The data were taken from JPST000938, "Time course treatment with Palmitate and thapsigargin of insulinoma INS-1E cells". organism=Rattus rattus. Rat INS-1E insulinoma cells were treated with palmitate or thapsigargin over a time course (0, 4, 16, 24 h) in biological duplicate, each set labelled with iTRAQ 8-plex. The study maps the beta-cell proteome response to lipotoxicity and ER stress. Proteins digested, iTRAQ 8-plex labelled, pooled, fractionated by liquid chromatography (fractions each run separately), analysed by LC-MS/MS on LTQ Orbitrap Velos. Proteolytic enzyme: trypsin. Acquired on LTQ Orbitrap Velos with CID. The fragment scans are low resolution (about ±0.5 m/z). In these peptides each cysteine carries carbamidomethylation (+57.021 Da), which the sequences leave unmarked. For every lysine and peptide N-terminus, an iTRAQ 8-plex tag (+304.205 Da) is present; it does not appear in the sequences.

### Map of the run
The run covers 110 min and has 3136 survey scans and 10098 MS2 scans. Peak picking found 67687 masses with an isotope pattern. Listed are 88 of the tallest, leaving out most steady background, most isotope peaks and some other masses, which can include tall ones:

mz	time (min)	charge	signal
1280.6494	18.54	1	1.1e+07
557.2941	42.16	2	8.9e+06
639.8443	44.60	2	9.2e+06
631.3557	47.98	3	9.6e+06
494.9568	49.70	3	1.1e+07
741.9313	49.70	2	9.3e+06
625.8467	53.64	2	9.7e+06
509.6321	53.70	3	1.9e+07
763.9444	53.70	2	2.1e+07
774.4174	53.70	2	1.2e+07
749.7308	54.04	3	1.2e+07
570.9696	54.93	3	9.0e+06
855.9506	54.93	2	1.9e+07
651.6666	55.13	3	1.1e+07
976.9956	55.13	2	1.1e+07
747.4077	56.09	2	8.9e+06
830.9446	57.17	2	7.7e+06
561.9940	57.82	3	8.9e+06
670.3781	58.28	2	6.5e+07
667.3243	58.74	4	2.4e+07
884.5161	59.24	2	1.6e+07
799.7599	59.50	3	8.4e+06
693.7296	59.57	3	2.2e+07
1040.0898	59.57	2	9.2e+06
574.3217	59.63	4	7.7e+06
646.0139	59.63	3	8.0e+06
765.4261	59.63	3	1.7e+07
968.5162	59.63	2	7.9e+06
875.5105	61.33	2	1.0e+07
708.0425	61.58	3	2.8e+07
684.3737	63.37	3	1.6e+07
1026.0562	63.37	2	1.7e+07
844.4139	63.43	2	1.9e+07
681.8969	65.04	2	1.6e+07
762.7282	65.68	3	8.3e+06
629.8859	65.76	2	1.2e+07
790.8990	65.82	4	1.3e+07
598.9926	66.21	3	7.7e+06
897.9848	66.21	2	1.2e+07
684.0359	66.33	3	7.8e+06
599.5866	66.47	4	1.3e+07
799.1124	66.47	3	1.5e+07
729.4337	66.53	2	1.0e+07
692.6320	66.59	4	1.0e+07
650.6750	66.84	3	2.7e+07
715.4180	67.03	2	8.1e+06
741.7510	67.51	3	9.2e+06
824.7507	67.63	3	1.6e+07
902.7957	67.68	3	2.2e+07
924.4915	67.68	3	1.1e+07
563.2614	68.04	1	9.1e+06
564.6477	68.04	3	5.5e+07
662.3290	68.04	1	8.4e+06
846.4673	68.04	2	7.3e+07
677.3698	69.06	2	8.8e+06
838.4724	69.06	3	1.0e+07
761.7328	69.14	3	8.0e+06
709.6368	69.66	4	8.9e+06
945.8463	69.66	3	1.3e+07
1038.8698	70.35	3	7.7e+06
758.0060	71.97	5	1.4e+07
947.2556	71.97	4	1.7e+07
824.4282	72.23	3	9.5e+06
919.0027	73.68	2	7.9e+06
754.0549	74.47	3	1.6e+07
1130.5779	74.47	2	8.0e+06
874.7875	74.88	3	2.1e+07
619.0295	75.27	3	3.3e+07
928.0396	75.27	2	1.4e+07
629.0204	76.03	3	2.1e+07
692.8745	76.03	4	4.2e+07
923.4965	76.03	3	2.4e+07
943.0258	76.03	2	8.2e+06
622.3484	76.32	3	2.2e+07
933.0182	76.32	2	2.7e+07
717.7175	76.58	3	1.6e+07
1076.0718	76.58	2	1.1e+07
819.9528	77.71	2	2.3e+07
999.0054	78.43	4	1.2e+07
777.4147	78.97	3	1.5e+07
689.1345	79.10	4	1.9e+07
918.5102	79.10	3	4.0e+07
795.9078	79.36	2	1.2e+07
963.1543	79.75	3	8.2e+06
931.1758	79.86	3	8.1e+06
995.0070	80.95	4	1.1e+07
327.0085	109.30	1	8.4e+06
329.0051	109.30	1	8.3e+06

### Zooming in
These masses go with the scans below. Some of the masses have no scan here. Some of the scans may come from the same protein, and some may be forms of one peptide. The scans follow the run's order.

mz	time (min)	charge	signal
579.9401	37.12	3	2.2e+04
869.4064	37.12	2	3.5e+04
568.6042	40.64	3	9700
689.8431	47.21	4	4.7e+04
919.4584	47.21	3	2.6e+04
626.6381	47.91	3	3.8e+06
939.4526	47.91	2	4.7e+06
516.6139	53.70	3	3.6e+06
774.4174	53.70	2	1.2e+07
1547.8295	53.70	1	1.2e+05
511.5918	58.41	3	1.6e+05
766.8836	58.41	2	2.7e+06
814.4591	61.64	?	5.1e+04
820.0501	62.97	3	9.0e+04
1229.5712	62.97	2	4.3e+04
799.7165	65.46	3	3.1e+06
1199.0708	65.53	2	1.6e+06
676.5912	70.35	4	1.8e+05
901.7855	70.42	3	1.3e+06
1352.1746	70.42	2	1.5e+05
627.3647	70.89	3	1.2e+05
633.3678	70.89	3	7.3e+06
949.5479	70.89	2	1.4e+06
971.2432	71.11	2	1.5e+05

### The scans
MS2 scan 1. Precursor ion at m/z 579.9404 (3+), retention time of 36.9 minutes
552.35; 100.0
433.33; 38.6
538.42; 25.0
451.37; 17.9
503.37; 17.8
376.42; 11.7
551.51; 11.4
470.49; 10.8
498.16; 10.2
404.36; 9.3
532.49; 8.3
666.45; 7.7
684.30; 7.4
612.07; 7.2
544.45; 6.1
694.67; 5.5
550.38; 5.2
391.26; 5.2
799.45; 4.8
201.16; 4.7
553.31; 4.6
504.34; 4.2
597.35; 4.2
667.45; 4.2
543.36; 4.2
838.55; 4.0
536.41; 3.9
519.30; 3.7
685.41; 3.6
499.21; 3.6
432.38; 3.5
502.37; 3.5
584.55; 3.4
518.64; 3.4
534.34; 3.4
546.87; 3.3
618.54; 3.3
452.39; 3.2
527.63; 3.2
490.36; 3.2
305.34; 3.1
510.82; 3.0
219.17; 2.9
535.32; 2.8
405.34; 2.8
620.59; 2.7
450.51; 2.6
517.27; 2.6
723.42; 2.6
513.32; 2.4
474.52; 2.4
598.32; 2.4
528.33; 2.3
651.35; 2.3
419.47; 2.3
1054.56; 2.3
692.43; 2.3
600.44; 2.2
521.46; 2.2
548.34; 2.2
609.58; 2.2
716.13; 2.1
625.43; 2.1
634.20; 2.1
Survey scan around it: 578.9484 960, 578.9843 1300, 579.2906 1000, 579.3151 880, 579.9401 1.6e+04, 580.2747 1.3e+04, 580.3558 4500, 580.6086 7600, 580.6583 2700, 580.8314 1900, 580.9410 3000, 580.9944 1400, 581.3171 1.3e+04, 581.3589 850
Best candidate: VVYGDTDSVM(diox)CR
Match confidence: highly likely, 90%
From: DNA polymerase delta catalytic subunit (Pold1, O54747, Rattus norvegicus)
Fragment ions:
552.35; 100.0 unassigned
433.33; 38.6 unassigned
538.42; 25.0 unassigned
451.37; 17.9 unassigned
503.37; 17.8 b2
376.42; 11.7 a1
551.51; 11.4 unassigned
470.49; 10.8 b6++
498.16; 10.2 y3
404.36; 9.3 b1
532.49; 8.3 unassigned
666.45; 7.7 b3
684.30; 7.4 y5
612.07; 7.2 unassigned
544.45; 6.1 unassigned
694.67; 5.5 unassigned
550.38; 5.2 unassigned
391.26; 5.2 unassigned
799.45; 4.8 y6
201.16; 4.7 unassigned
553.31; 4.6 unassigned
504.34; 4.2 b2 iso1
597.35; 4.2 y4
667.45; 4.2 b3 iso1
543.36; 4.2 unassigned
838.55; 4.0 b5
536.41; 3.9 unassigned
519.30; 3.7 unassigned
685.41; 3.6 y5 iso1
499.21; 3.6 y3 iso1
432.38; 3.5 unassigned
502.37; 3.5 unassigned
584.55; 3.4 unassigned
518.64; 3.4 unassigned
534.34; 3.4 unassigned
546.87; 3.3 unassigned
618.54; 3.3 unassigned
452.39; 3.2 unassigned
527.63; 3.2 unassigned
490.36; 3.2 unassigned
305.34; 3.1 unassigned
510.82; 3.0 unassigned
219.17; 2.9 unassigned
535.32; 2.8 unassigned
405.34; 2.8 b1 iso1
620.59; 2.7 unassigned
450.51; 2.6 unassigned
517.27; 2.6 unassigned
723.42; 2.6 b4
513.32; 2.4 unassigned
474.52; 2.4 unassigned
598.32; 2.4 unassigned
528.33; 2.3 unassigned
651.35; 2.3 unassigned
419.47; 2.3 unassigned
1054.56; 2.3 b7
692.43; 2.3 unassigned
600.44; 2.2 unassigned
521.46; 2.2 unassigned
548.34; 2.2 unassigned
609.58; 2.2 unassigned
716.13; 2.1 unassigned
625.43; 2.1 unassigned
634.20; 2.1 unassigned

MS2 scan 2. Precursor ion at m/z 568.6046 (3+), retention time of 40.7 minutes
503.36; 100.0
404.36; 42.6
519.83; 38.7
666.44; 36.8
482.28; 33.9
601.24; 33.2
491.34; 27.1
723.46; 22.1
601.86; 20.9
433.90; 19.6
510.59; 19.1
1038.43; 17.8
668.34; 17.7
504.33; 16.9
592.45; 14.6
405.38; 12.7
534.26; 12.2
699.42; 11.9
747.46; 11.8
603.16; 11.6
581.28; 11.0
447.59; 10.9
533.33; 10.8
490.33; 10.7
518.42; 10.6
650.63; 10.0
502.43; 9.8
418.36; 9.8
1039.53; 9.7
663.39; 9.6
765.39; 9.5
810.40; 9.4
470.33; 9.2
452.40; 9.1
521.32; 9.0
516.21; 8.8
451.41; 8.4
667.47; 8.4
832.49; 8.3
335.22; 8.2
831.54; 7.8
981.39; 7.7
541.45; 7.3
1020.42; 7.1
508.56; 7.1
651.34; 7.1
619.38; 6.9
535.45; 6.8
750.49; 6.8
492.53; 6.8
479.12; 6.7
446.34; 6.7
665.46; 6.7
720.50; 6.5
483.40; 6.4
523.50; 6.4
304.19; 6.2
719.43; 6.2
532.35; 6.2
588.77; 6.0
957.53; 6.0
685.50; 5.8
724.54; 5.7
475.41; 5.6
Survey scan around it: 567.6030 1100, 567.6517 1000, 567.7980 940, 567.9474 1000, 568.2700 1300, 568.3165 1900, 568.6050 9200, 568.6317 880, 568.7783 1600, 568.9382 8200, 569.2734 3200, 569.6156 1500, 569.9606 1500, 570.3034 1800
Against scan 1, this peptide measures about 34.01 Da lighter. Shared peaks include that scan's b1, b2, b3, b4 and b6++.
Best candidate: VVYGDTD(-h2o)SVM(ox)CR
Match confidence: more likely than not, 75%
Lower-ranked matches: VVYGDT(-h2o)DSVM(ox)CR, less likely, 10%; VVYGD(-h2o)TDSVM(ox)CR, less likely, 5%
From: DNA polymerase delta catalytic subunit (Pold1, O54747, Rattus norvegicus)
Fragment ions (best match):
503.36; 100.0 b2
404.36; 42.6 b1
519.83; 38.7 y9++
666.44; 36.8 b3
482.28; 33.9 y3
601.24; 33.2 y10++
491.34; 27.1 y8++
723.46; 22.1 b4
601.86; 20.9 unassigned
433.90; 19.6 y7++
510.59; 19.1 unassigned
1038.43; 17.8 y9
668.34; 17.7 y5
504.33; 16.9 b2 iso1
592.45; 14.6 y10-H2O++
405.38; 12.7 b1 iso1
534.26; 12.2 unassigned
699.42; 11.9 unassigned
747.46; 11.8 unassigned
603.16; 11.6 unassigned
581.28; 11.0 y4
447.59; 10.9 unassigned
533.33; 10.8 unassigned
490.33; 10.7 unassigned
518.42; 10.6 unassigned
650.63; 10.0 unassigned
502.43; 9.8 unassigned
418.36; 9.8 unassigned
1039.53; 9.7 y9 iso1
663.39; 9.6 unassigned
765.39; 9.5 y6 or b11++
810.40; 9.4 unassigned
470.33; 9.2 b6++
452.40; 9.1 unassigned
521.32; 9.0 unassigned
516.21; 8.8 unassigned
451.41; 8.4 unassigned
667.47; 8.4 b3 iso1
832.49; 8.3 unassigned
335.22; 8.2 y2
831.54; 7.8 unassigned
981.39; 7.7 y8
541.45; 7.3 unassigned
1020.42; 7.1 y9-H2O
508.56; 7.1 unassigned
651.34; 7.1 unassigned
619.38; 6.9 unassigned
535.45; 6.8 unassigned
750.49; 6.8 unassigned
492.53; 6.8 unassigned
479.12; 6.7 unassigned
446.34; 6.7 unassigned
665.46; 6.7 unassigned
720.50; 6.5 unassigned
483.40; 6.4 y3 iso1
523.50; 6.4 unassigned
304.19; 6.2 unassigned
719.43; 6.2 unassigned
532.35; 6.2 unassigned
588.77; 6.0 unassigned
957.53; 6.0 unassigned
685.50; 5.8 b10++
724.54; 5.7 b4 iso1
475.41; 5.6 a2

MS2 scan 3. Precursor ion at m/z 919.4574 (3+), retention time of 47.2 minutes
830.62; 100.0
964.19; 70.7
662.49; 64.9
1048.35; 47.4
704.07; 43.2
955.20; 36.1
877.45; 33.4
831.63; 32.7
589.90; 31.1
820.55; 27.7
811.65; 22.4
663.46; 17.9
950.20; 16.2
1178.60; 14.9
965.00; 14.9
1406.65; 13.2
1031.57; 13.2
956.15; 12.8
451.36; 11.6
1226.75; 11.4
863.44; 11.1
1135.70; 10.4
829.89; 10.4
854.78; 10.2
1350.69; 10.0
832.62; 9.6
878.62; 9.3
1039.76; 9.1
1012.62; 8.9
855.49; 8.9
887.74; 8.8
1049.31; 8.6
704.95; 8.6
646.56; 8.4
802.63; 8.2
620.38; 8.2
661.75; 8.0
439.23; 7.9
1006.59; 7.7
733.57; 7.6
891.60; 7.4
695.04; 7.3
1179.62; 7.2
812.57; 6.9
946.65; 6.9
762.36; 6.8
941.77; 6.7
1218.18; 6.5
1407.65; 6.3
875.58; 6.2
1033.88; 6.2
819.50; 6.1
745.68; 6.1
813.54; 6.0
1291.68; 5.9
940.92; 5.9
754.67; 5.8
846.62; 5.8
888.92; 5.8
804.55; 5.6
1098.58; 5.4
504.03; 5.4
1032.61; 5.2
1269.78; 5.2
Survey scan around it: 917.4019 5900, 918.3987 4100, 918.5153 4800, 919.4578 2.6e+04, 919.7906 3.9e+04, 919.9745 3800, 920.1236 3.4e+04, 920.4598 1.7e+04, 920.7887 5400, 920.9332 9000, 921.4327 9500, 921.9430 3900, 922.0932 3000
Best candidate: TRAEDEGDLDTNSW(diox)PAPNK
Match confidence: highly likely, 90%
From: Nonsense-mediated mRNA decay factor SMG8 (Smg8, D3ZQ80, Rattus norvegicus)
Fragment ions:
830.62; 100.0 y5
964.19; 70.7 b14++
662.49; 64.9 y3
1048.35; 47.4 b16++ or y6
704.07; 43.2 b10++
955.20; 36.1 b14-H2O++
877.45; 33.4 b5
831.63; 32.7 y5 iso1
589.90; 31.1 b8++
820.55; 27.7 unassigned
811.65; 22.4 b12++
663.46; 17.9 y3 iso1
950.20; 16.2 unassigned
1178.60; 14.9 b8
965.00; 14.9 unassigned
1406.65; 13.2 b10
1031.57; 13.2 y6-NH3
956.15; 12.8 unassigned
451.36; 11.6 y1
1226.75; 11.4 unassigned
863.44; 11.1 unassigned
1135.70; 10.4 y7
829.89; 10.4 unassigned
854.78; 10.2 b13++
1350.69; 10.0 y9
832.62; 9.6 unassigned
878.62; 9.3 b5 iso1
1039.76; 9.1 unassigned
1012.62; 8.9 b15++
855.49; 8.9 unassigned
887.74; 8.8 unassigned
1049.31; 8.6 unassigned
704.95; 8.6 unassigned
646.56; 8.4 b9++
802.63; 8.2 b12-H2O++
620.38; 8.2 unassigned
661.75; 8.0 unassigned
439.23; 7.9 b5++
1006.59; 7.7 b6
733.57; 7.6 unassigned
891.60; 7.4 unassigned
695.04; 7.3 b10-H2O++
1179.62; 7.2 b8 iso1
812.57; 6.9 unassigned
946.65; 6.9 unassigned
762.36; 6.8 b4
941.77; 6.7 unassigned
1218.18; 6.5 unassigned
1407.65; 6.3 b10 iso1
875.58; 6.2 unassigned
1033.88; 6.2 unassigned
819.50; 6.1 unassigned
745.68; 6.1 unassigned
813.54; 6.0 unassigned
1291.68; 5.9 b9
940.92; 5.9 unassigned
754.67; 5.8 b11++
846.62; 5.8 unassigned
888.92; 5.8 unassigned
804.55; 5.6 unassigned
1098.58; 5.4 unassigned
504.03; 5.4 b6++
1032.61; 5.2 y6-NH3 iso1
1269.78; 5.2 unassigned

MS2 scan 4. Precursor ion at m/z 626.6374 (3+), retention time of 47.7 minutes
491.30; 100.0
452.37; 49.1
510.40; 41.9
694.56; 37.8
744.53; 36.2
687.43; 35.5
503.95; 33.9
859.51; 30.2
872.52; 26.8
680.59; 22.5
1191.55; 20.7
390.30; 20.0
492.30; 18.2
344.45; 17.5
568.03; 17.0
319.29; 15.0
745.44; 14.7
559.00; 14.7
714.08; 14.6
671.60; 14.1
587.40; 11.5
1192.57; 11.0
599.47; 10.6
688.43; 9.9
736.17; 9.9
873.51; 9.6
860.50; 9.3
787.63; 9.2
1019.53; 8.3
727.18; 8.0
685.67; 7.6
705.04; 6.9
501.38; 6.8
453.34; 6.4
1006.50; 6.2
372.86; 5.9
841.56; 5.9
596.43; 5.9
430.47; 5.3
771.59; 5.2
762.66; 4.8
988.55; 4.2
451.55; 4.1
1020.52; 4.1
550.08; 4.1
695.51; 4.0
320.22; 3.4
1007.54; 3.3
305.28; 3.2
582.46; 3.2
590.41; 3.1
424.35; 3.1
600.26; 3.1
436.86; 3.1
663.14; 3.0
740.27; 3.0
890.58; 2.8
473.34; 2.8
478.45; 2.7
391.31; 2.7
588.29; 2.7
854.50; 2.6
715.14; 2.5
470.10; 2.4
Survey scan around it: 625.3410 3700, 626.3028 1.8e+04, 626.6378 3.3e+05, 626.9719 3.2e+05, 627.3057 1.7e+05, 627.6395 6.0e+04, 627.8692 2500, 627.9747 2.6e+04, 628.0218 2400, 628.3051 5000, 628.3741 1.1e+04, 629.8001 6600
Best candidate: FYEQM(ox)N(deam)GPVTAGSR
Match confidence: highly likely, 85%
Lower-ranked matches: none of these, less likely, 15%
From: Elongation factor 1-delta (Eef1d, Q68FR9, Rattus norvegicus)
Fragment ions:
491.30; 100.0 y5
452.37; 49.1 b1
510.40; 41.9 b5++
694.56; 37.8 b9++
744.53; 36.2 y8 or b3
687.43; 35.5 y7
503.95; 33.9 y10++
859.51; 30.2 y9
872.52; 26.8 b4
680.59; 22.5 unassigned
1191.55; 20.7 b7
390.30; 20.0 y4
492.30; 18.2 y5 iso1
344.45; 17.5 y7++
568.03; 17.0 y11++
319.29; 15.0 y3
745.44; 14.7 unassigned
559.00; 14.7 unassigned
714.08; 14.6 y13++
671.60; 14.1 unassigned
587.40; 11.5 a2 or b7-H2O++
1192.57; 11.0 b7 iso1
599.47; 10.6 unassigned
688.43; 9.9 y7 iso1
736.17; 9.9 b10-H2O++
873.51; 9.6 b4 iso1
860.50; 9.3 y9 iso1
787.63; 9.2 unassigned
1019.53; 8.3 b5
727.18; 8.0 unassigned
685.67; 7.6 unassigned
705.04; 6.9 unassigned
501.38; 6.8 unassigned
453.34; 6.4 b1 iso1
1006.50; 6.2 y10
372.86; 5.9 unassigned
841.56; 5.9 unassigned
596.43; 5.9 b7++
430.47; 5.3 y9++
771.59; 5.2 b11-H2O++
762.66; 4.8 unassigned
988.55; 4.2 y10-H2O
451.55; 4.1 unassigned
1020.52; 4.1 b5 iso1
550.08; 4.1 unassigned
695.51; 4.0 unassigned
320.22; 3.4 unassigned
1007.54; 3.3 y10 iso1
305.28; 3.2 unassigned
582.46; 3.2 unassigned
590.41; 3.1 y6
424.35; 3.1 a1
600.26; 3.1 unassigned
436.86; 3.1 unassigned
663.14; 3.0 unassigned
740.27; 3.0 unassigned
890.58; 2.8 unassigned
473.34; 2.8 y5-H2O
478.45; 2.7 unassigned
391.31; 2.7 y4 iso1
588.29; 2.7 unassigned
854.50; 2.6 b4-H2O
715.14; 2.5 unassigned
470.10; 2.4 unassigned

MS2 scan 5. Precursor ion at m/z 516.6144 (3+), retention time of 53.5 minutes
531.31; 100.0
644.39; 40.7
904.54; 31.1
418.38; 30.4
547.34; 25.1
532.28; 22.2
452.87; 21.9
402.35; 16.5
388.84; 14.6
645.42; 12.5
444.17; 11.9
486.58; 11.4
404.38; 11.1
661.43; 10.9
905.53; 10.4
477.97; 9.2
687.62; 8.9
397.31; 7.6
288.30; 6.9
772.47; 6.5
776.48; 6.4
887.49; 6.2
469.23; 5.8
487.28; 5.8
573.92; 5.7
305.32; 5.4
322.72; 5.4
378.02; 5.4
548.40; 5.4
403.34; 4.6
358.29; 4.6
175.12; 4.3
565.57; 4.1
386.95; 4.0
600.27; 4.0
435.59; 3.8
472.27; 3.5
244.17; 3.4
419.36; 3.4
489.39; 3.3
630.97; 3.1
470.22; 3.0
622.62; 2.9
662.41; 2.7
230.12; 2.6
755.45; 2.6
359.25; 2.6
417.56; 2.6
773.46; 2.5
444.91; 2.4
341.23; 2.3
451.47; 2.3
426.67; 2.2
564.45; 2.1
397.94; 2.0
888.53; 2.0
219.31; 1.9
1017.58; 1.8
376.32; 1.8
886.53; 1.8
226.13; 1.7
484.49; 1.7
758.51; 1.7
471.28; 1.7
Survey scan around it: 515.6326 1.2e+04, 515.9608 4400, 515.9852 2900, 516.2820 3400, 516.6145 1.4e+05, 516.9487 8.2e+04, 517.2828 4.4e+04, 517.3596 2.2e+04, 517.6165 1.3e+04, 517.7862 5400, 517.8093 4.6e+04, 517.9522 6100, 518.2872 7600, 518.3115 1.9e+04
Best candidate: LENDQIENLR
Match confidence: almost certain, 99%
From: Methionine--tRNA ligase, cytoplasmic (Mars1, D3Z941, Rattus norvegicus)
Fragment ions:
531.31; 100.0 y4
644.39; 40.7 y5
904.54; 31.1 b5
418.38; 30.4 b1
547.34; 25.1 b2
532.28; 22.2 y4 iso1
452.87; 21.9 b5++
402.35; 16.5 y3
388.84; 14.6 b4++
645.42; 12.5 y5 iso1
444.17; 11.9 y7++ or b5-H2O++
486.58; 11.4 unassigned
404.38; 11.1 unassigned
661.43; 10.9 b3
905.53; 10.4 b5 iso1
477.97; 9.2 unassigned
687.62; 8.9 b9++
397.31; 7.6 unassigned
288.30; 6.9 y2
772.47; 6.5 y6
776.48; 6.4 b4
887.49; 6.2 y7
469.23; 5.8 unassigned
487.28; 5.8 unassigned
573.92; 5.7 b7++
305.32; 5.4 unassigned
322.72; 5.4 y5++
378.02; 5.4 unassigned
548.40; 5.4 b2 iso1
403.34; 4.6 y3 iso1
358.29; 4.6 unassigned
175.12; 4.3 y1
565.57; 4.1 unassigned
386.95; 4.0 y6++
600.27; 4.0 unassigned
435.59; 3.8 unassigned
472.27; 3.5 unassigned
244.17; 3.4 unassigned
419.36; 3.4 b1 iso1
489.39; 3.3 unassigned
630.97; 3.1 b8++
470.22; 3.0 unassigned
622.62; 2.9 unassigned
662.41; 2.7 b3 iso1
230.12; 2.6 unassigned
755.45; 2.6 y6-NH3
359.25; 2.6 unassigned
417.56; 2.6 unassigned
773.46; 2.5 y6 iso1
444.91; 2.4 unassigned
341.23; 2.3 unassigned
451.47; 2.3 unassigned
426.67; 2.2 unassigned
564.45; 2.1 unassigned
397.94; 2.0 unassigned
888.53; 2.0 y7 iso1
219.31; 1.9 unassigned
1017.58; 1.8 b6
376.32; 1.8 unassigned
886.53; 1.8 unassigned
226.13; 1.7 unassigned
484.49; 1.7 unassigned
758.51; 1.7 unassigned
471.28; 1.7 unassigned

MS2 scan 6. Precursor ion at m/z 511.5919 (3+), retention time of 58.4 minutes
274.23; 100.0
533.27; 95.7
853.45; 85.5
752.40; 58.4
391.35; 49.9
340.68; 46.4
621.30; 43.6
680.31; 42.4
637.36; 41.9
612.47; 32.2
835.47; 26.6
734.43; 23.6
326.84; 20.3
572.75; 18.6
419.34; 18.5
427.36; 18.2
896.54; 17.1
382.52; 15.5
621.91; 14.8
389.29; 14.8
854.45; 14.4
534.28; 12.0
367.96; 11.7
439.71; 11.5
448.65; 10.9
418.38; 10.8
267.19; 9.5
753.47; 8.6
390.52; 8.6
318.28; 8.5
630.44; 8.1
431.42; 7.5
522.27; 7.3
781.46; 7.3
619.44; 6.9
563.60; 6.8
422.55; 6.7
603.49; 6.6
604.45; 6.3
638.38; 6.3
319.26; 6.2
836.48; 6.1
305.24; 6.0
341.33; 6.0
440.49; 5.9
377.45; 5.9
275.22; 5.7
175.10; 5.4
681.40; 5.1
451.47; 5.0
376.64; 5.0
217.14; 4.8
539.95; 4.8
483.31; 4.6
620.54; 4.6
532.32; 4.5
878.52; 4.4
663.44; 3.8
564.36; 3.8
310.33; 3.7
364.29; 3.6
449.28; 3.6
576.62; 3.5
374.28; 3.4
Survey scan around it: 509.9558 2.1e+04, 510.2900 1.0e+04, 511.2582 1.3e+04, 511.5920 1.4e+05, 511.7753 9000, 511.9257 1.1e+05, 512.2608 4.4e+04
Best candidate: NNFTDFTDVR
Match confidence: almost certain, 99%
From: Adenosine 5'-monophosphoramidase HINT3 (Hint3, Q8K3P7, Rattus norvegicus)
Fragment ions:
274.23; 100.0 y2
533.27; 95.7 b2
853.45; 85.5 y7
752.40; 58.4 y6
391.35; 49.9 a1
340.68; 46.4 b3++
621.30; 43.6 b8-H2O++
680.31; 42.4 b9++ or b3
637.36; 41.9 y5
612.47; 32.2 unassigned
835.47; 26.6 y7-H2O
734.43; 23.6 y6-H2O
326.84; 20.3 unassigned
572.75; 18.6 b7++
419.34; 18.5 b1
427.36; 18.2 y7++
896.54; 17.1 b5
382.52; 15.5 unassigned
621.91; 14.8 unassigned
389.29; 14.8 y3
854.45; 14.4 y7 iso1
534.28; 12.0 b2 iso1
367.96; 11.7 y6-H2O++
439.71; 11.5 b5-H2O++
448.65; 10.9 b5++
418.38; 10.8 y7-H2O++
267.19; 9.5 b2++
753.47; 8.6 unassigned
390.52; 8.6 unassigned
318.28; 8.5 unassigned
630.44; 8.1 b8++
431.42; 7.5 unassigned
522.27; 7.3 b6++
781.46; 7.3 b4
619.44; 6.9 unassigned
563.60; 6.8 unassigned
422.55; 6.7 unassigned
603.49; 6.6 unassigned
604.45; 6.3 unassigned
638.38; 6.3 y5 iso1
319.26; 6.2 unassigned
836.48; 6.1 y7-H2O iso1
305.24; 6.0 unassigned
341.33; 6.0 unassigned
440.49; 5.9 unassigned
377.45; 5.9 unassigned
275.22; 5.7 unassigned
175.10; 5.4 y1
681.40; 5.1 unassigned
451.47; 5.0 unassigned
376.64; 5.0 y6++
217.14; 4.8 unassigned
539.95; 4.8 unassigned
483.31; 4.6 unassigned
620.54; 4.6 unassigned
532.32; 4.5 unassigned
878.52; 4.4 b5-H2O
663.44; 3.8 b3-NH3
564.36; 3.8 unassigned
310.33; 3.7 unassigned
364.29; 3.6 unassigned
449.28; 3.6 unassigned
576.62; 3.5 unassigned
374.28; 3.4 unassigned

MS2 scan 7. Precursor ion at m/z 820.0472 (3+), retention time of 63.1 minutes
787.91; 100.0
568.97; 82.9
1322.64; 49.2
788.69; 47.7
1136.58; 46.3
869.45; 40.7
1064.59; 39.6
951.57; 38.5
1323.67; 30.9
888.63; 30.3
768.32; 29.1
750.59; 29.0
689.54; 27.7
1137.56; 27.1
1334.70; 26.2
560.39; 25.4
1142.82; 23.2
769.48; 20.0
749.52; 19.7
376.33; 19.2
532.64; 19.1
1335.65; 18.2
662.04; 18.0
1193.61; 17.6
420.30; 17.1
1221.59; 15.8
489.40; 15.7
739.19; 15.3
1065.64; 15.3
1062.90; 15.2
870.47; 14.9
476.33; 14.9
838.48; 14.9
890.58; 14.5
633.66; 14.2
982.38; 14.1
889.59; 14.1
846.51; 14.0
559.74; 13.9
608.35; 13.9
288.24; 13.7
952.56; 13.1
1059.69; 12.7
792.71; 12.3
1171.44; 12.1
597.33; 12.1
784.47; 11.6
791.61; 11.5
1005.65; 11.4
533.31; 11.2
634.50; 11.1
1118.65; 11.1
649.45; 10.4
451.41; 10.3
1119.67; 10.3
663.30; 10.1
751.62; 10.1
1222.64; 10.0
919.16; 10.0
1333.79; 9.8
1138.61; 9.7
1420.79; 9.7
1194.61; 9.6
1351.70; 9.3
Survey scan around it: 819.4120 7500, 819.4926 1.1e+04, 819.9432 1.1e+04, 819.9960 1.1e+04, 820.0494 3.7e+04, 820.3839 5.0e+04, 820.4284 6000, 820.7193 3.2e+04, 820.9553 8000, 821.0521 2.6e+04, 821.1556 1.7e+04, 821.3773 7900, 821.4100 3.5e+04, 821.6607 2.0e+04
Best candidate: QM(ox)EELIEEPGLTCCICR
Match confidence: almost certain, 99%
From: E3 ubiquitin-protein ligase UBR4 (Ubr4, Q2TL32, Rattus norvegicus)
Fragment ions:
787.91; 100.0 unassigned
568.97; 82.9 y9++
1322.64; 49.2 b8
788.69; 47.7 unassigned
1136.58; 46.3 y9
869.45; 40.7 y6
1064.59; 39.6 b6
951.57; 38.5 b5
1323.67; 30.9 b8 iso1
888.63; 30.3 unassigned
768.32; 29.1 y5
750.59; 29.0 unassigned
689.54; 27.7 unassigned
1137.56; 27.1 y9 iso1
1334.70; 26.2 unassigned
560.39; 25.4 unassigned
1142.82; 23.2 b16++
769.48; 20.0 unassigned
749.52; 19.7 unassigned
376.33; 19.2 unassigned
532.64; 19.1 unassigned
1335.65; 18.2 unassigned
662.04; 18.0 b8++
1193.61; 17.6 b7
420.30; 17.1 unassigned
1221.59; 15.8 unassigned
489.40; 15.7 unassigned
739.19; 15.3 b10++
1065.64; 15.3 b6 iso1
1062.90; 15.2 unassigned
870.47; 14.9 y6 iso1
476.33; 14.9 unassigned
838.48; 14.9 b4
890.58; 14.5 unassigned
633.66; 14.2 unassigned
982.38; 14.1 y7
889.59; 14.1 unassigned
846.51; 14.0 unassigned
559.74; 13.9 unassigned
608.35; 13.9 y4
288.24; 13.7 unassigned
952.56; 13.1 b5 iso1
1059.69; 12.7 unassigned
792.71; 12.3 unassigned
1171.44; 12.1 unassigned
597.33; 12.1 unassigned
784.47; 11.6 unassigned
791.61; 11.5 unassigned
1005.65; 11.4 unassigned
533.31; 11.2 unassigned
634.50; 11.1 unassigned
1118.65; 11.1 unassigned
649.45; 10.4 unassigned
451.41; 10.3 unassigned
1119.67; 10.3 unassigned
663.30; 10.1 unassigned
751.62; 10.1 unassigned
1222.64; 10.0 unassigned
919.16; 10.0 unassigned
1333.79; 9.8 unassigned
1138.61; 9.7 unassigned
1420.79; 9.7 unassigned
1194.61; 9.6 b7 iso1
1351.70; 9.3 unassigned

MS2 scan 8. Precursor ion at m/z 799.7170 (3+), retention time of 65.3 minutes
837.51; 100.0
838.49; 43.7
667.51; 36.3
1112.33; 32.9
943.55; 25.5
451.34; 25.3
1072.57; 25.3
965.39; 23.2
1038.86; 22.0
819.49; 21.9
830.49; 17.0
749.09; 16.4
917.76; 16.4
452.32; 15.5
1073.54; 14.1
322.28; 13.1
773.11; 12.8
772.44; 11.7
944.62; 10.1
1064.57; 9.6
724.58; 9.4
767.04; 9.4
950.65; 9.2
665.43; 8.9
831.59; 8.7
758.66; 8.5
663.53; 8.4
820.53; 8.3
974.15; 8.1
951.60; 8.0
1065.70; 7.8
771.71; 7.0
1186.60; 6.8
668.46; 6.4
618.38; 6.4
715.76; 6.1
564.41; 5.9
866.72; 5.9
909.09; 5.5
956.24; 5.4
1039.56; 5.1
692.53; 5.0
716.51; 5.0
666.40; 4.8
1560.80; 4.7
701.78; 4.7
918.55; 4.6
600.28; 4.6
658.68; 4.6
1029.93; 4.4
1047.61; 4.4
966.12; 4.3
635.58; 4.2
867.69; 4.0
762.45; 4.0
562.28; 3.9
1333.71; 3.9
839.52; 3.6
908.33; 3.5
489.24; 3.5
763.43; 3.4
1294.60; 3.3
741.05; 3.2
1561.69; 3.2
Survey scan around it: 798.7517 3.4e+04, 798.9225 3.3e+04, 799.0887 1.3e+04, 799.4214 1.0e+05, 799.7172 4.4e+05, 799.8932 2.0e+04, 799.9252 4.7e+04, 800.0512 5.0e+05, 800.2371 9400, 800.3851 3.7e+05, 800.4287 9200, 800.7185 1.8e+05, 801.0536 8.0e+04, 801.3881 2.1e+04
Best candidate: M(ox)SQYLENM(ox)NIGDTIEFR
Match confidence: almost certain, 99%
From: NADH-cytochrome b5 reductase 3 (Cyb5r3, P20070, Rattus norvegicus)
Fragment ions:
837.51; 100.0 y7
838.49; 43.7 y7 iso1
667.51; 36.3 b8++ or b3
1112.33; 32.9 b16++
943.55; 25.5 b5
451.34; 25.3 y3
1072.57; 25.3 b6
965.39; 23.2 unassigned
1038.86; 22.0 b15++
819.49; 21.9 y7-H2O
830.49; 17.0 b4
749.09; 16.4 unassigned
917.76; 16.4 b13++
452.32; 15.5 unassigned
1073.54; 14.1 b6 iso1
322.28; 13.1 y2
773.11; 12.8 unassigned
772.44; 11.7 unassigned
944.62; 10.1 b5 iso1
1064.57; 9.6 y9
724.58; 9.4 b9++
767.04; 9.4 unassigned
950.65; 9.2 y8
665.43; 8.9 y5
831.59; 8.7 b4 iso1
758.66; 8.5 unassigned
663.53; 8.4 y11++
820.53; 8.3 y7-H2O iso1
974.15; 8.1 b14++
951.60; 8.0 unassigned
1065.70; 7.8 y9 iso1
771.71; 7.0 unassigned
1186.60; 6.8 b7
668.46; 6.4 unassigned
618.38; 6.4 unassigned
715.76; 6.1 unassigned
564.41; 5.9 y4
866.72; 5.9 unassigned
909.09; 5.5 unassigned
956.24; 5.4 unassigned
1039.56; 5.1 unassigned
692.53; 5.0 unassigned
716.51; 5.0 unassigned
666.40; 4.8 y5 iso1
1560.80; 4.7 b10
701.78; 4.7 unassigned
918.55; 4.6 unassigned
600.28; 4.6 unassigned
658.68; 4.6 unassigned
1029.93; 4.4 unassigned
1047.61; 4.4 y9-NH3
966.12; 4.3 unassigned
635.58; 4.2 unassigned
867.69; 4.0 unassigned
762.45; 4.0 y6-H2O
562.28; 3.9 unassigned
1333.71; 3.9 b8
839.52; 3.6 unassigned
908.33; 3.5 unassigned
489.24; 3.5 unassigned
763.43; 3.4 unassigned
1294.60; 3.3 unassigned
741.05; 3.2 unassigned
1561.69; 3.2 b10 iso1

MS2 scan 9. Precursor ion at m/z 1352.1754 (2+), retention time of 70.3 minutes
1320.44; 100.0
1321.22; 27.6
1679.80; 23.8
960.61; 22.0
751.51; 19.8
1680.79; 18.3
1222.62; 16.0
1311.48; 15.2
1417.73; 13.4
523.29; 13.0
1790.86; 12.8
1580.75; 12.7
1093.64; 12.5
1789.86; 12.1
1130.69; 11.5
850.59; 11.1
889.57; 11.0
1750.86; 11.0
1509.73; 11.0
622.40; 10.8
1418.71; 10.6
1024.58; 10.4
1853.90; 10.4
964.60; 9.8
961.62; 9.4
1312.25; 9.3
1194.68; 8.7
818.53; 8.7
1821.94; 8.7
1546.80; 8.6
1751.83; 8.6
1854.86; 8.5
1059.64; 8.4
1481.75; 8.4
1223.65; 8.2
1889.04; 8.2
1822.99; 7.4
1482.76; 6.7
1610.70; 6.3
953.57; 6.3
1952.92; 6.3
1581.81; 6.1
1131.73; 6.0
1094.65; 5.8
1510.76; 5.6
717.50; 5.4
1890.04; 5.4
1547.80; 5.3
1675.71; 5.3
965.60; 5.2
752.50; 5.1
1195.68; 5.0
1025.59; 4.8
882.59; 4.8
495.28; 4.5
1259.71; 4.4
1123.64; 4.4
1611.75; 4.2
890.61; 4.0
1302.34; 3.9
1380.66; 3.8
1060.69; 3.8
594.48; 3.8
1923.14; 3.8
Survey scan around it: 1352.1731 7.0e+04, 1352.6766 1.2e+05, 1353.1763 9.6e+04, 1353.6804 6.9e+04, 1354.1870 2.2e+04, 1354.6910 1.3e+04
Best candidate: AFVEVNEEGTEAVAATGSTITM(ox)R
Match confidence: almost certain, 99%
From: Serpin B6 (Serpinb6a, A0ABK0LM84, Rattus norvegicus)
Fragment ions:
1320.44; 100.0 unassigned
1321.22; 27.6 unassigned
1679.80; 23.8 b13
960.61; 22.0 unassigned
751.51; 19.8 b4
1680.79; 18.3 b13 iso1
1222.62; 16.0 b8
1311.48; 15.2 unassigned
1417.73; 13.4 unassigned
523.29; 13.0 b2
1790.86; 12.8 unassigned
1580.75; 12.7 b12
1093.64; 12.5 b7
1789.86; 12.1 unassigned
1130.69; 11.5 unassigned
850.59; 11.1 b5
889.57; 11.0 unassigned
1750.86; 11.0 b14
1509.73; 11.0 b11
622.40; 10.8 b3
1418.71; 10.6 unassigned
1024.58; 10.4 y10
1853.90; 10.4 y18
964.60; 9.8 b6
961.62; 9.4 unassigned
1312.25; 9.3 unassigned
1194.68; 8.7 y12 or a8
818.53; 8.7 unassigned
1821.94; 8.7 b15
1546.80; 8.6 unassigned
1751.83; 8.6 b14 iso1
1854.86; 8.5 y18 iso1
1059.64; 8.4 unassigned
1481.75; 8.4 y15
1223.65; 8.2 b8 iso1
1889.04; 8.2 unassigned
1822.99; 7.4 b15 iso1
1482.76; 6.7 y15 iso1
1610.70; 6.3 y16
953.57; 6.3 y9
1952.92; 6.3 y19
1581.81; 6.1 b12 iso1
1131.73; 6.0 unassigned
1094.65; 5.8 b7 iso1
1510.76; 5.6 b11 iso1
717.50; 5.4 unassigned
1890.04; 5.4 unassigned
1547.80; 5.3 unassigned
1675.71; 5.3 unassigned
965.60; 5.2 b6 iso1
752.50; 5.1 b4 iso1
1195.68; 5.0 unassigned
1025.59; 4.8 y10 iso1
882.59; 4.8 y8
495.28; 4.5 a2
1259.71; 4.4 unassigned
1123.64; 4.4 y11
1611.75; 4.2 y16 iso1
890.61; 4.0 unassigned
1302.34; 3.9 unassigned
1380.66; 3.8 b10
1060.69; 3.8 unassigned
594.48; 3.8 a3
1923.14; 3.8 b16

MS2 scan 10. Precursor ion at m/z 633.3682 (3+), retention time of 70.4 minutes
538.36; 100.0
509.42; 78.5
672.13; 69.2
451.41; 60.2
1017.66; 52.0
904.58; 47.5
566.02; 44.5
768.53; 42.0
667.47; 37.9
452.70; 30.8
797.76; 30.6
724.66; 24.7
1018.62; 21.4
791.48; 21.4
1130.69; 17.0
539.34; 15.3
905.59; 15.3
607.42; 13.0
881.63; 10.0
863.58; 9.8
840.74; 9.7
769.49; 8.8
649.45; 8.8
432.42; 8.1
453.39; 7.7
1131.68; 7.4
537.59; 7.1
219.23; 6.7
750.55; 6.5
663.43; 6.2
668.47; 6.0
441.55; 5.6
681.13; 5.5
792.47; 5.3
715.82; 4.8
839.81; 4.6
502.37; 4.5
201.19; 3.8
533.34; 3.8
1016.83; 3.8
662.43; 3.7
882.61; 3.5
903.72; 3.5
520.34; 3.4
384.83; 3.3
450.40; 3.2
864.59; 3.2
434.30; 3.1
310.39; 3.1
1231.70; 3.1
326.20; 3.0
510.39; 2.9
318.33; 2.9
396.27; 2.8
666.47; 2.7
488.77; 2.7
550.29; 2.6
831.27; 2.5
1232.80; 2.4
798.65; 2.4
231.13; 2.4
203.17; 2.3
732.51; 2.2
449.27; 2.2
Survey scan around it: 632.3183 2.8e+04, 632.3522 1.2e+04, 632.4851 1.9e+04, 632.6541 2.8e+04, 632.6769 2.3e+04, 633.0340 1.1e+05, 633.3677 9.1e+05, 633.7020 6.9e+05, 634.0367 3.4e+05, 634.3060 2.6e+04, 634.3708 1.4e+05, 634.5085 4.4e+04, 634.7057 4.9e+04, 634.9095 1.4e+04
Best candidate: EVEELILTESK
Match confidence: almost certain, 99%
From: Apoptosis inhibitor 5 (Api5, B1WC49, Rattus norvegicus)
Fragment ions:
538.36; 100.0 y2
509.42; 78.5 b6++
672.13; 69.2 b9-H2O++
451.41; 60.2 y1
1017.66; 52.0 b6
904.58; 47.5 b5
566.02; 44.5 b7++
768.53; 42.0 y4
667.47; 37.9 y3
452.70; 30.8 b5++
797.76; 30.6 unassigned
724.66; 24.7 b10++
1018.62; 21.4 b6 iso1
791.48; 21.4 b4
1130.69; 17.0 b7
539.34; 15.3 y2 iso1
905.59; 15.3 b5 iso1
607.42; 13.0 b8-H2O++
881.63; 10.0 y5
863.58; 9.8 y5-H2O
840.74; 9.7 unassigned
769.49; 8.8 y4 iso1
649.45; 8.8 y3-H2O
432.42; 8.1 y5-H2O++
453.39; 7.7 unassigned
1131.68; 7.4 b7 iso1
537.59; 7.1 unassigned
219.23; 6.7 unassigned
750.55; 6.5 y4-H2O
663.43; 6.2 unassigned
668.47; 6.0 y3 iso1
441.55; 5.6 y5++
681.13; 5.5 b9++
792.47; 5.3 b4 iso1
715.82; 4.8 unassigned
839.81; 4.6 unassigned
502.37; 4.5 unassigned
201.19; 3.8 unassigned
533.34; 3.8 b2
1016.83; 3.8 unassigned
662.43; 3.7 b3
882.61; 3.5 y5 iso1
903.72; 3.5 unassigned
520.34; 3.4 y2-H2O
384.83; 3.3 y4++
450.40; 3.2 unassigned
864.59; 3.2 unassigned
434.30; 3.1 b1
310.39; 3.1 unassigned
1231.70; 3.1 b8
326.20; 3.0 unassigned
510.39; 2.9 unassigned
318.33; 2.9 unassigned
396.27; 2.8 unassigned
666.47; 2.7 unassigned
488.77; 2.7 unassigned
550.29; 2.6 unassigned
831.27; 2.5 unassigned
1232.80; 2.4 b8 iso1
798.65; 2.4 unassigned
231.13; 2.4 unassigned
203.17; 2.3 unassigned
732.51; 2.2 unassigned
449.27; 2.2 unassigned

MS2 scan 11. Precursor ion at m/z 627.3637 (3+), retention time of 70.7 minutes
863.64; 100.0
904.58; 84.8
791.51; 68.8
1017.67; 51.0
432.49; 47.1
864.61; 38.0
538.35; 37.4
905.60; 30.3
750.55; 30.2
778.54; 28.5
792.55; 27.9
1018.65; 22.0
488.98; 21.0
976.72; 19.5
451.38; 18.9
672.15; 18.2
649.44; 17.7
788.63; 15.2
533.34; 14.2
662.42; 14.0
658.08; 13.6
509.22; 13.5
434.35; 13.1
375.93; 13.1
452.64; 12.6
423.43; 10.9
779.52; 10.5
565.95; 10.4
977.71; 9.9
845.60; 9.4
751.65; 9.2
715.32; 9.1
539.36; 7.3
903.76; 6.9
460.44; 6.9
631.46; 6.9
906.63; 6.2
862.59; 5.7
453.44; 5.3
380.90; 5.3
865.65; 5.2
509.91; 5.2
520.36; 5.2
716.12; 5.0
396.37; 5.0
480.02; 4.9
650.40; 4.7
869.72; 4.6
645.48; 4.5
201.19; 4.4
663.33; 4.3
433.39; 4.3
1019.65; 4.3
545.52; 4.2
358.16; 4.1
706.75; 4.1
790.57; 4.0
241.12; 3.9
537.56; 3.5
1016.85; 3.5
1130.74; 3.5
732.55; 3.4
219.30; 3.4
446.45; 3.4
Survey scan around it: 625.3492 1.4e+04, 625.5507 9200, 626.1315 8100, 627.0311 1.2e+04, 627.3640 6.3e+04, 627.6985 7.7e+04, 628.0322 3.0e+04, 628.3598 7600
Against scan 10, the neutral mass is about 18.01 Da lighter. The peaks in common include that scan's b5, b5++, b6, b6++, b7, b7++, y1 and y2. Moved by the same mass, divided by the ion's charge: that scan's b9++ to 672.15, y3 to 649.44, y4 to 750.55, y4++ to 375.93, y5 to 863.64.
Best candidate: EVEELILTE(-h2o)SK
Match confidence: more likely than not, 65%
Lower-ranked matches: EVEELILT(-h2o)ESK, less likely, 25%
From: Apoptosis inhibitor 5 (Api5, B1WC49, Rattus norvegicus)
Fragment ions (best match):
863.64; 100.0 y5
904.58; 84.8 b5
791.51; 68.8 b4
1017.67; 51.0 b6
432.49; 47.1 y5++
864.61; 38.0 y5 iso1
538.35; 37.4 y2
905.60; 30.3 b5 iso1
750.55; 30.2 y4
778.54; 28.5 unassigned
792.55; 27.9 b4 iso1
1018.65; 22.0 b6 iso1
488.98; 21.0 y6++
976.72; 19.5 y6
451.38; 18.9 y1
672.15; 18.2 b9++
649.44; 17.7 y3
788.63; 15.2 unassigned
533.34; 14.2 b2
662.42; 14.0 b3
658.08; 13.6 unassigned
509.22; 13.5 b6++
434.35; 13.1 b1
375.93; 13.1 y4++
452.64; 12.6 b5++
423.43; 10.9 y5-H2O++
779.52; 10.5 unassigned
565.95; 10.4 b7++
977.71; 9.9 y6 iso1
845.60; 9.4 y5-H2O
751.65; 9.2 y4 iso1
715.32; 9.1 unassigned
539.36; 7.3 y2 iso1
903.76; 6.9 unassigned
460.44; 6.9 unassigned
631.46; 6.9 y3-H2O
906.63; 6.2 unassigned
862.59; 5.7 unassigned
453.44; 5.3 unassigned
380.90; 5.3 unassigned
865.65; 5.2 unassigned
509.91; 5.2 unassigned
520.36; 5.2 y2-H2O
716.12; 5.0 unassigned
396.37; 5.0 unassigned
480.02; 4.9 y6-H2O++
650.40; 4.7 y3 iso1
869.72; 4.6 unassigned
645.48; 4.5 unassigned
201.19; 4.4 unassigned
663.33; 4.3 b3 iso1
433.39; 4.3 unassigned
1019.65; 4.3 unassigned
545.52; 4.2 y7++
358.16; 4.1 unassigned
706.75; 4.1 unassigned
790.57; 4.0 unassigned
241.12; 3.9 unassigned
537.56; 3.5 unassigned
1016.85; 3.5 unassigned
1130.74; 3.5 b7
732.55; 3.4 y4-H2O
219.30; 3.4 unassigned
446.45; 3.4 unassigned

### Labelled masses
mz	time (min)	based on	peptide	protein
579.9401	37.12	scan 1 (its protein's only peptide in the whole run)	VVYGDTDSVM(diox)CR	Pold1 (rests on one peptide)
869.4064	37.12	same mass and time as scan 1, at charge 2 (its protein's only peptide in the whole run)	VVYGDTDSVM(diox)CR	Pold1 (rests on one peptide)
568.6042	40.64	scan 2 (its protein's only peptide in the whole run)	VVYGDTD(-h2o)SVM(ox)CR (site uncertain)	Pold1 (rests on one peptide)
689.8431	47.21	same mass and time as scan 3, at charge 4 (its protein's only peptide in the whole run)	TRAEDEGDLDTNSW(diox)PAPNK	Smg8 (rests on one peptide)
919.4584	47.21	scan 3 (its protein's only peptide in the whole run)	TRAEDEGDLDTNSW(diox)PAPNK	Smg8 (rests on one peptide)
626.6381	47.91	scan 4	FYEQM(ox)N(deam)GPVTAGSR	Eef1d
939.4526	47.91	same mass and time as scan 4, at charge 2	FYEQM(ox)N(deam)GPVTAGSR	Eef1d
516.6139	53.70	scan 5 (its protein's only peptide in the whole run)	LENDQIENLR	Mars1 (rests on one peptide)
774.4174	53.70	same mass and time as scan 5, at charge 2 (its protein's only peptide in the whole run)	LENDQIENLR	Mars1 (rests on one peptide)
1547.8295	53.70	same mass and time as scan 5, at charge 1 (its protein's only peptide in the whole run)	LENDQIENLR	Mars1 (rests on one peptide)
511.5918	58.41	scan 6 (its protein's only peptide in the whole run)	NNFTDFTDVR	Hint3 (rests on one peptide)
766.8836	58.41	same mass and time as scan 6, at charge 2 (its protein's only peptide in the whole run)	NNFTDFTDVR	Hint3 (rests on one peptide)
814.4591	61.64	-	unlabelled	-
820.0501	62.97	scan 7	QM(ox)EELIEEPGLTCCICR	Ubr4
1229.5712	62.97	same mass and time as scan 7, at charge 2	QM(ox)EELIEEPGLTCCICR	Ubr4
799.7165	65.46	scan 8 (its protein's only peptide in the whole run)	M(ox)SQYLENM(ox)NIGDTIEFR	Cyb5r3 (rests on one peptide)
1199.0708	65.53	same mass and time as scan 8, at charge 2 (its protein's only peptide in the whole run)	M(ox)SQYLENM(ox)NIGDTIEFR	Cyb5r3 (rests on one peptide)
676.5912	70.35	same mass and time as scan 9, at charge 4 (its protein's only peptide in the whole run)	AFVEVNEEGTEAVAATGSTITM(ox)R	Serpinb6a (rests on one peptide)
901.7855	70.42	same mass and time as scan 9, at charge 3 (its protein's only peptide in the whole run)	AFVEVNEEGTEAVAATGSTITM(ox)R	Serpinb6a (rests on one peptide)
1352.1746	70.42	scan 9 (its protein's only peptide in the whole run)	AFVEVNEEGTEAVAATGSTITM(ox)R	Serpinb6a (rests on one peptide)
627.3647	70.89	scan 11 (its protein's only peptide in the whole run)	EVEELILTE(-h2o)SK (site uncertain)	Api5 (rests on one peptide)
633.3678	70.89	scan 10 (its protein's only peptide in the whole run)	EVEELILTESK	Api5 (rests on one peptide)
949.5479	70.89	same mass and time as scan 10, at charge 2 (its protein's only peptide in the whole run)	EVEELILTESK	Api5 (rests on one peptide)
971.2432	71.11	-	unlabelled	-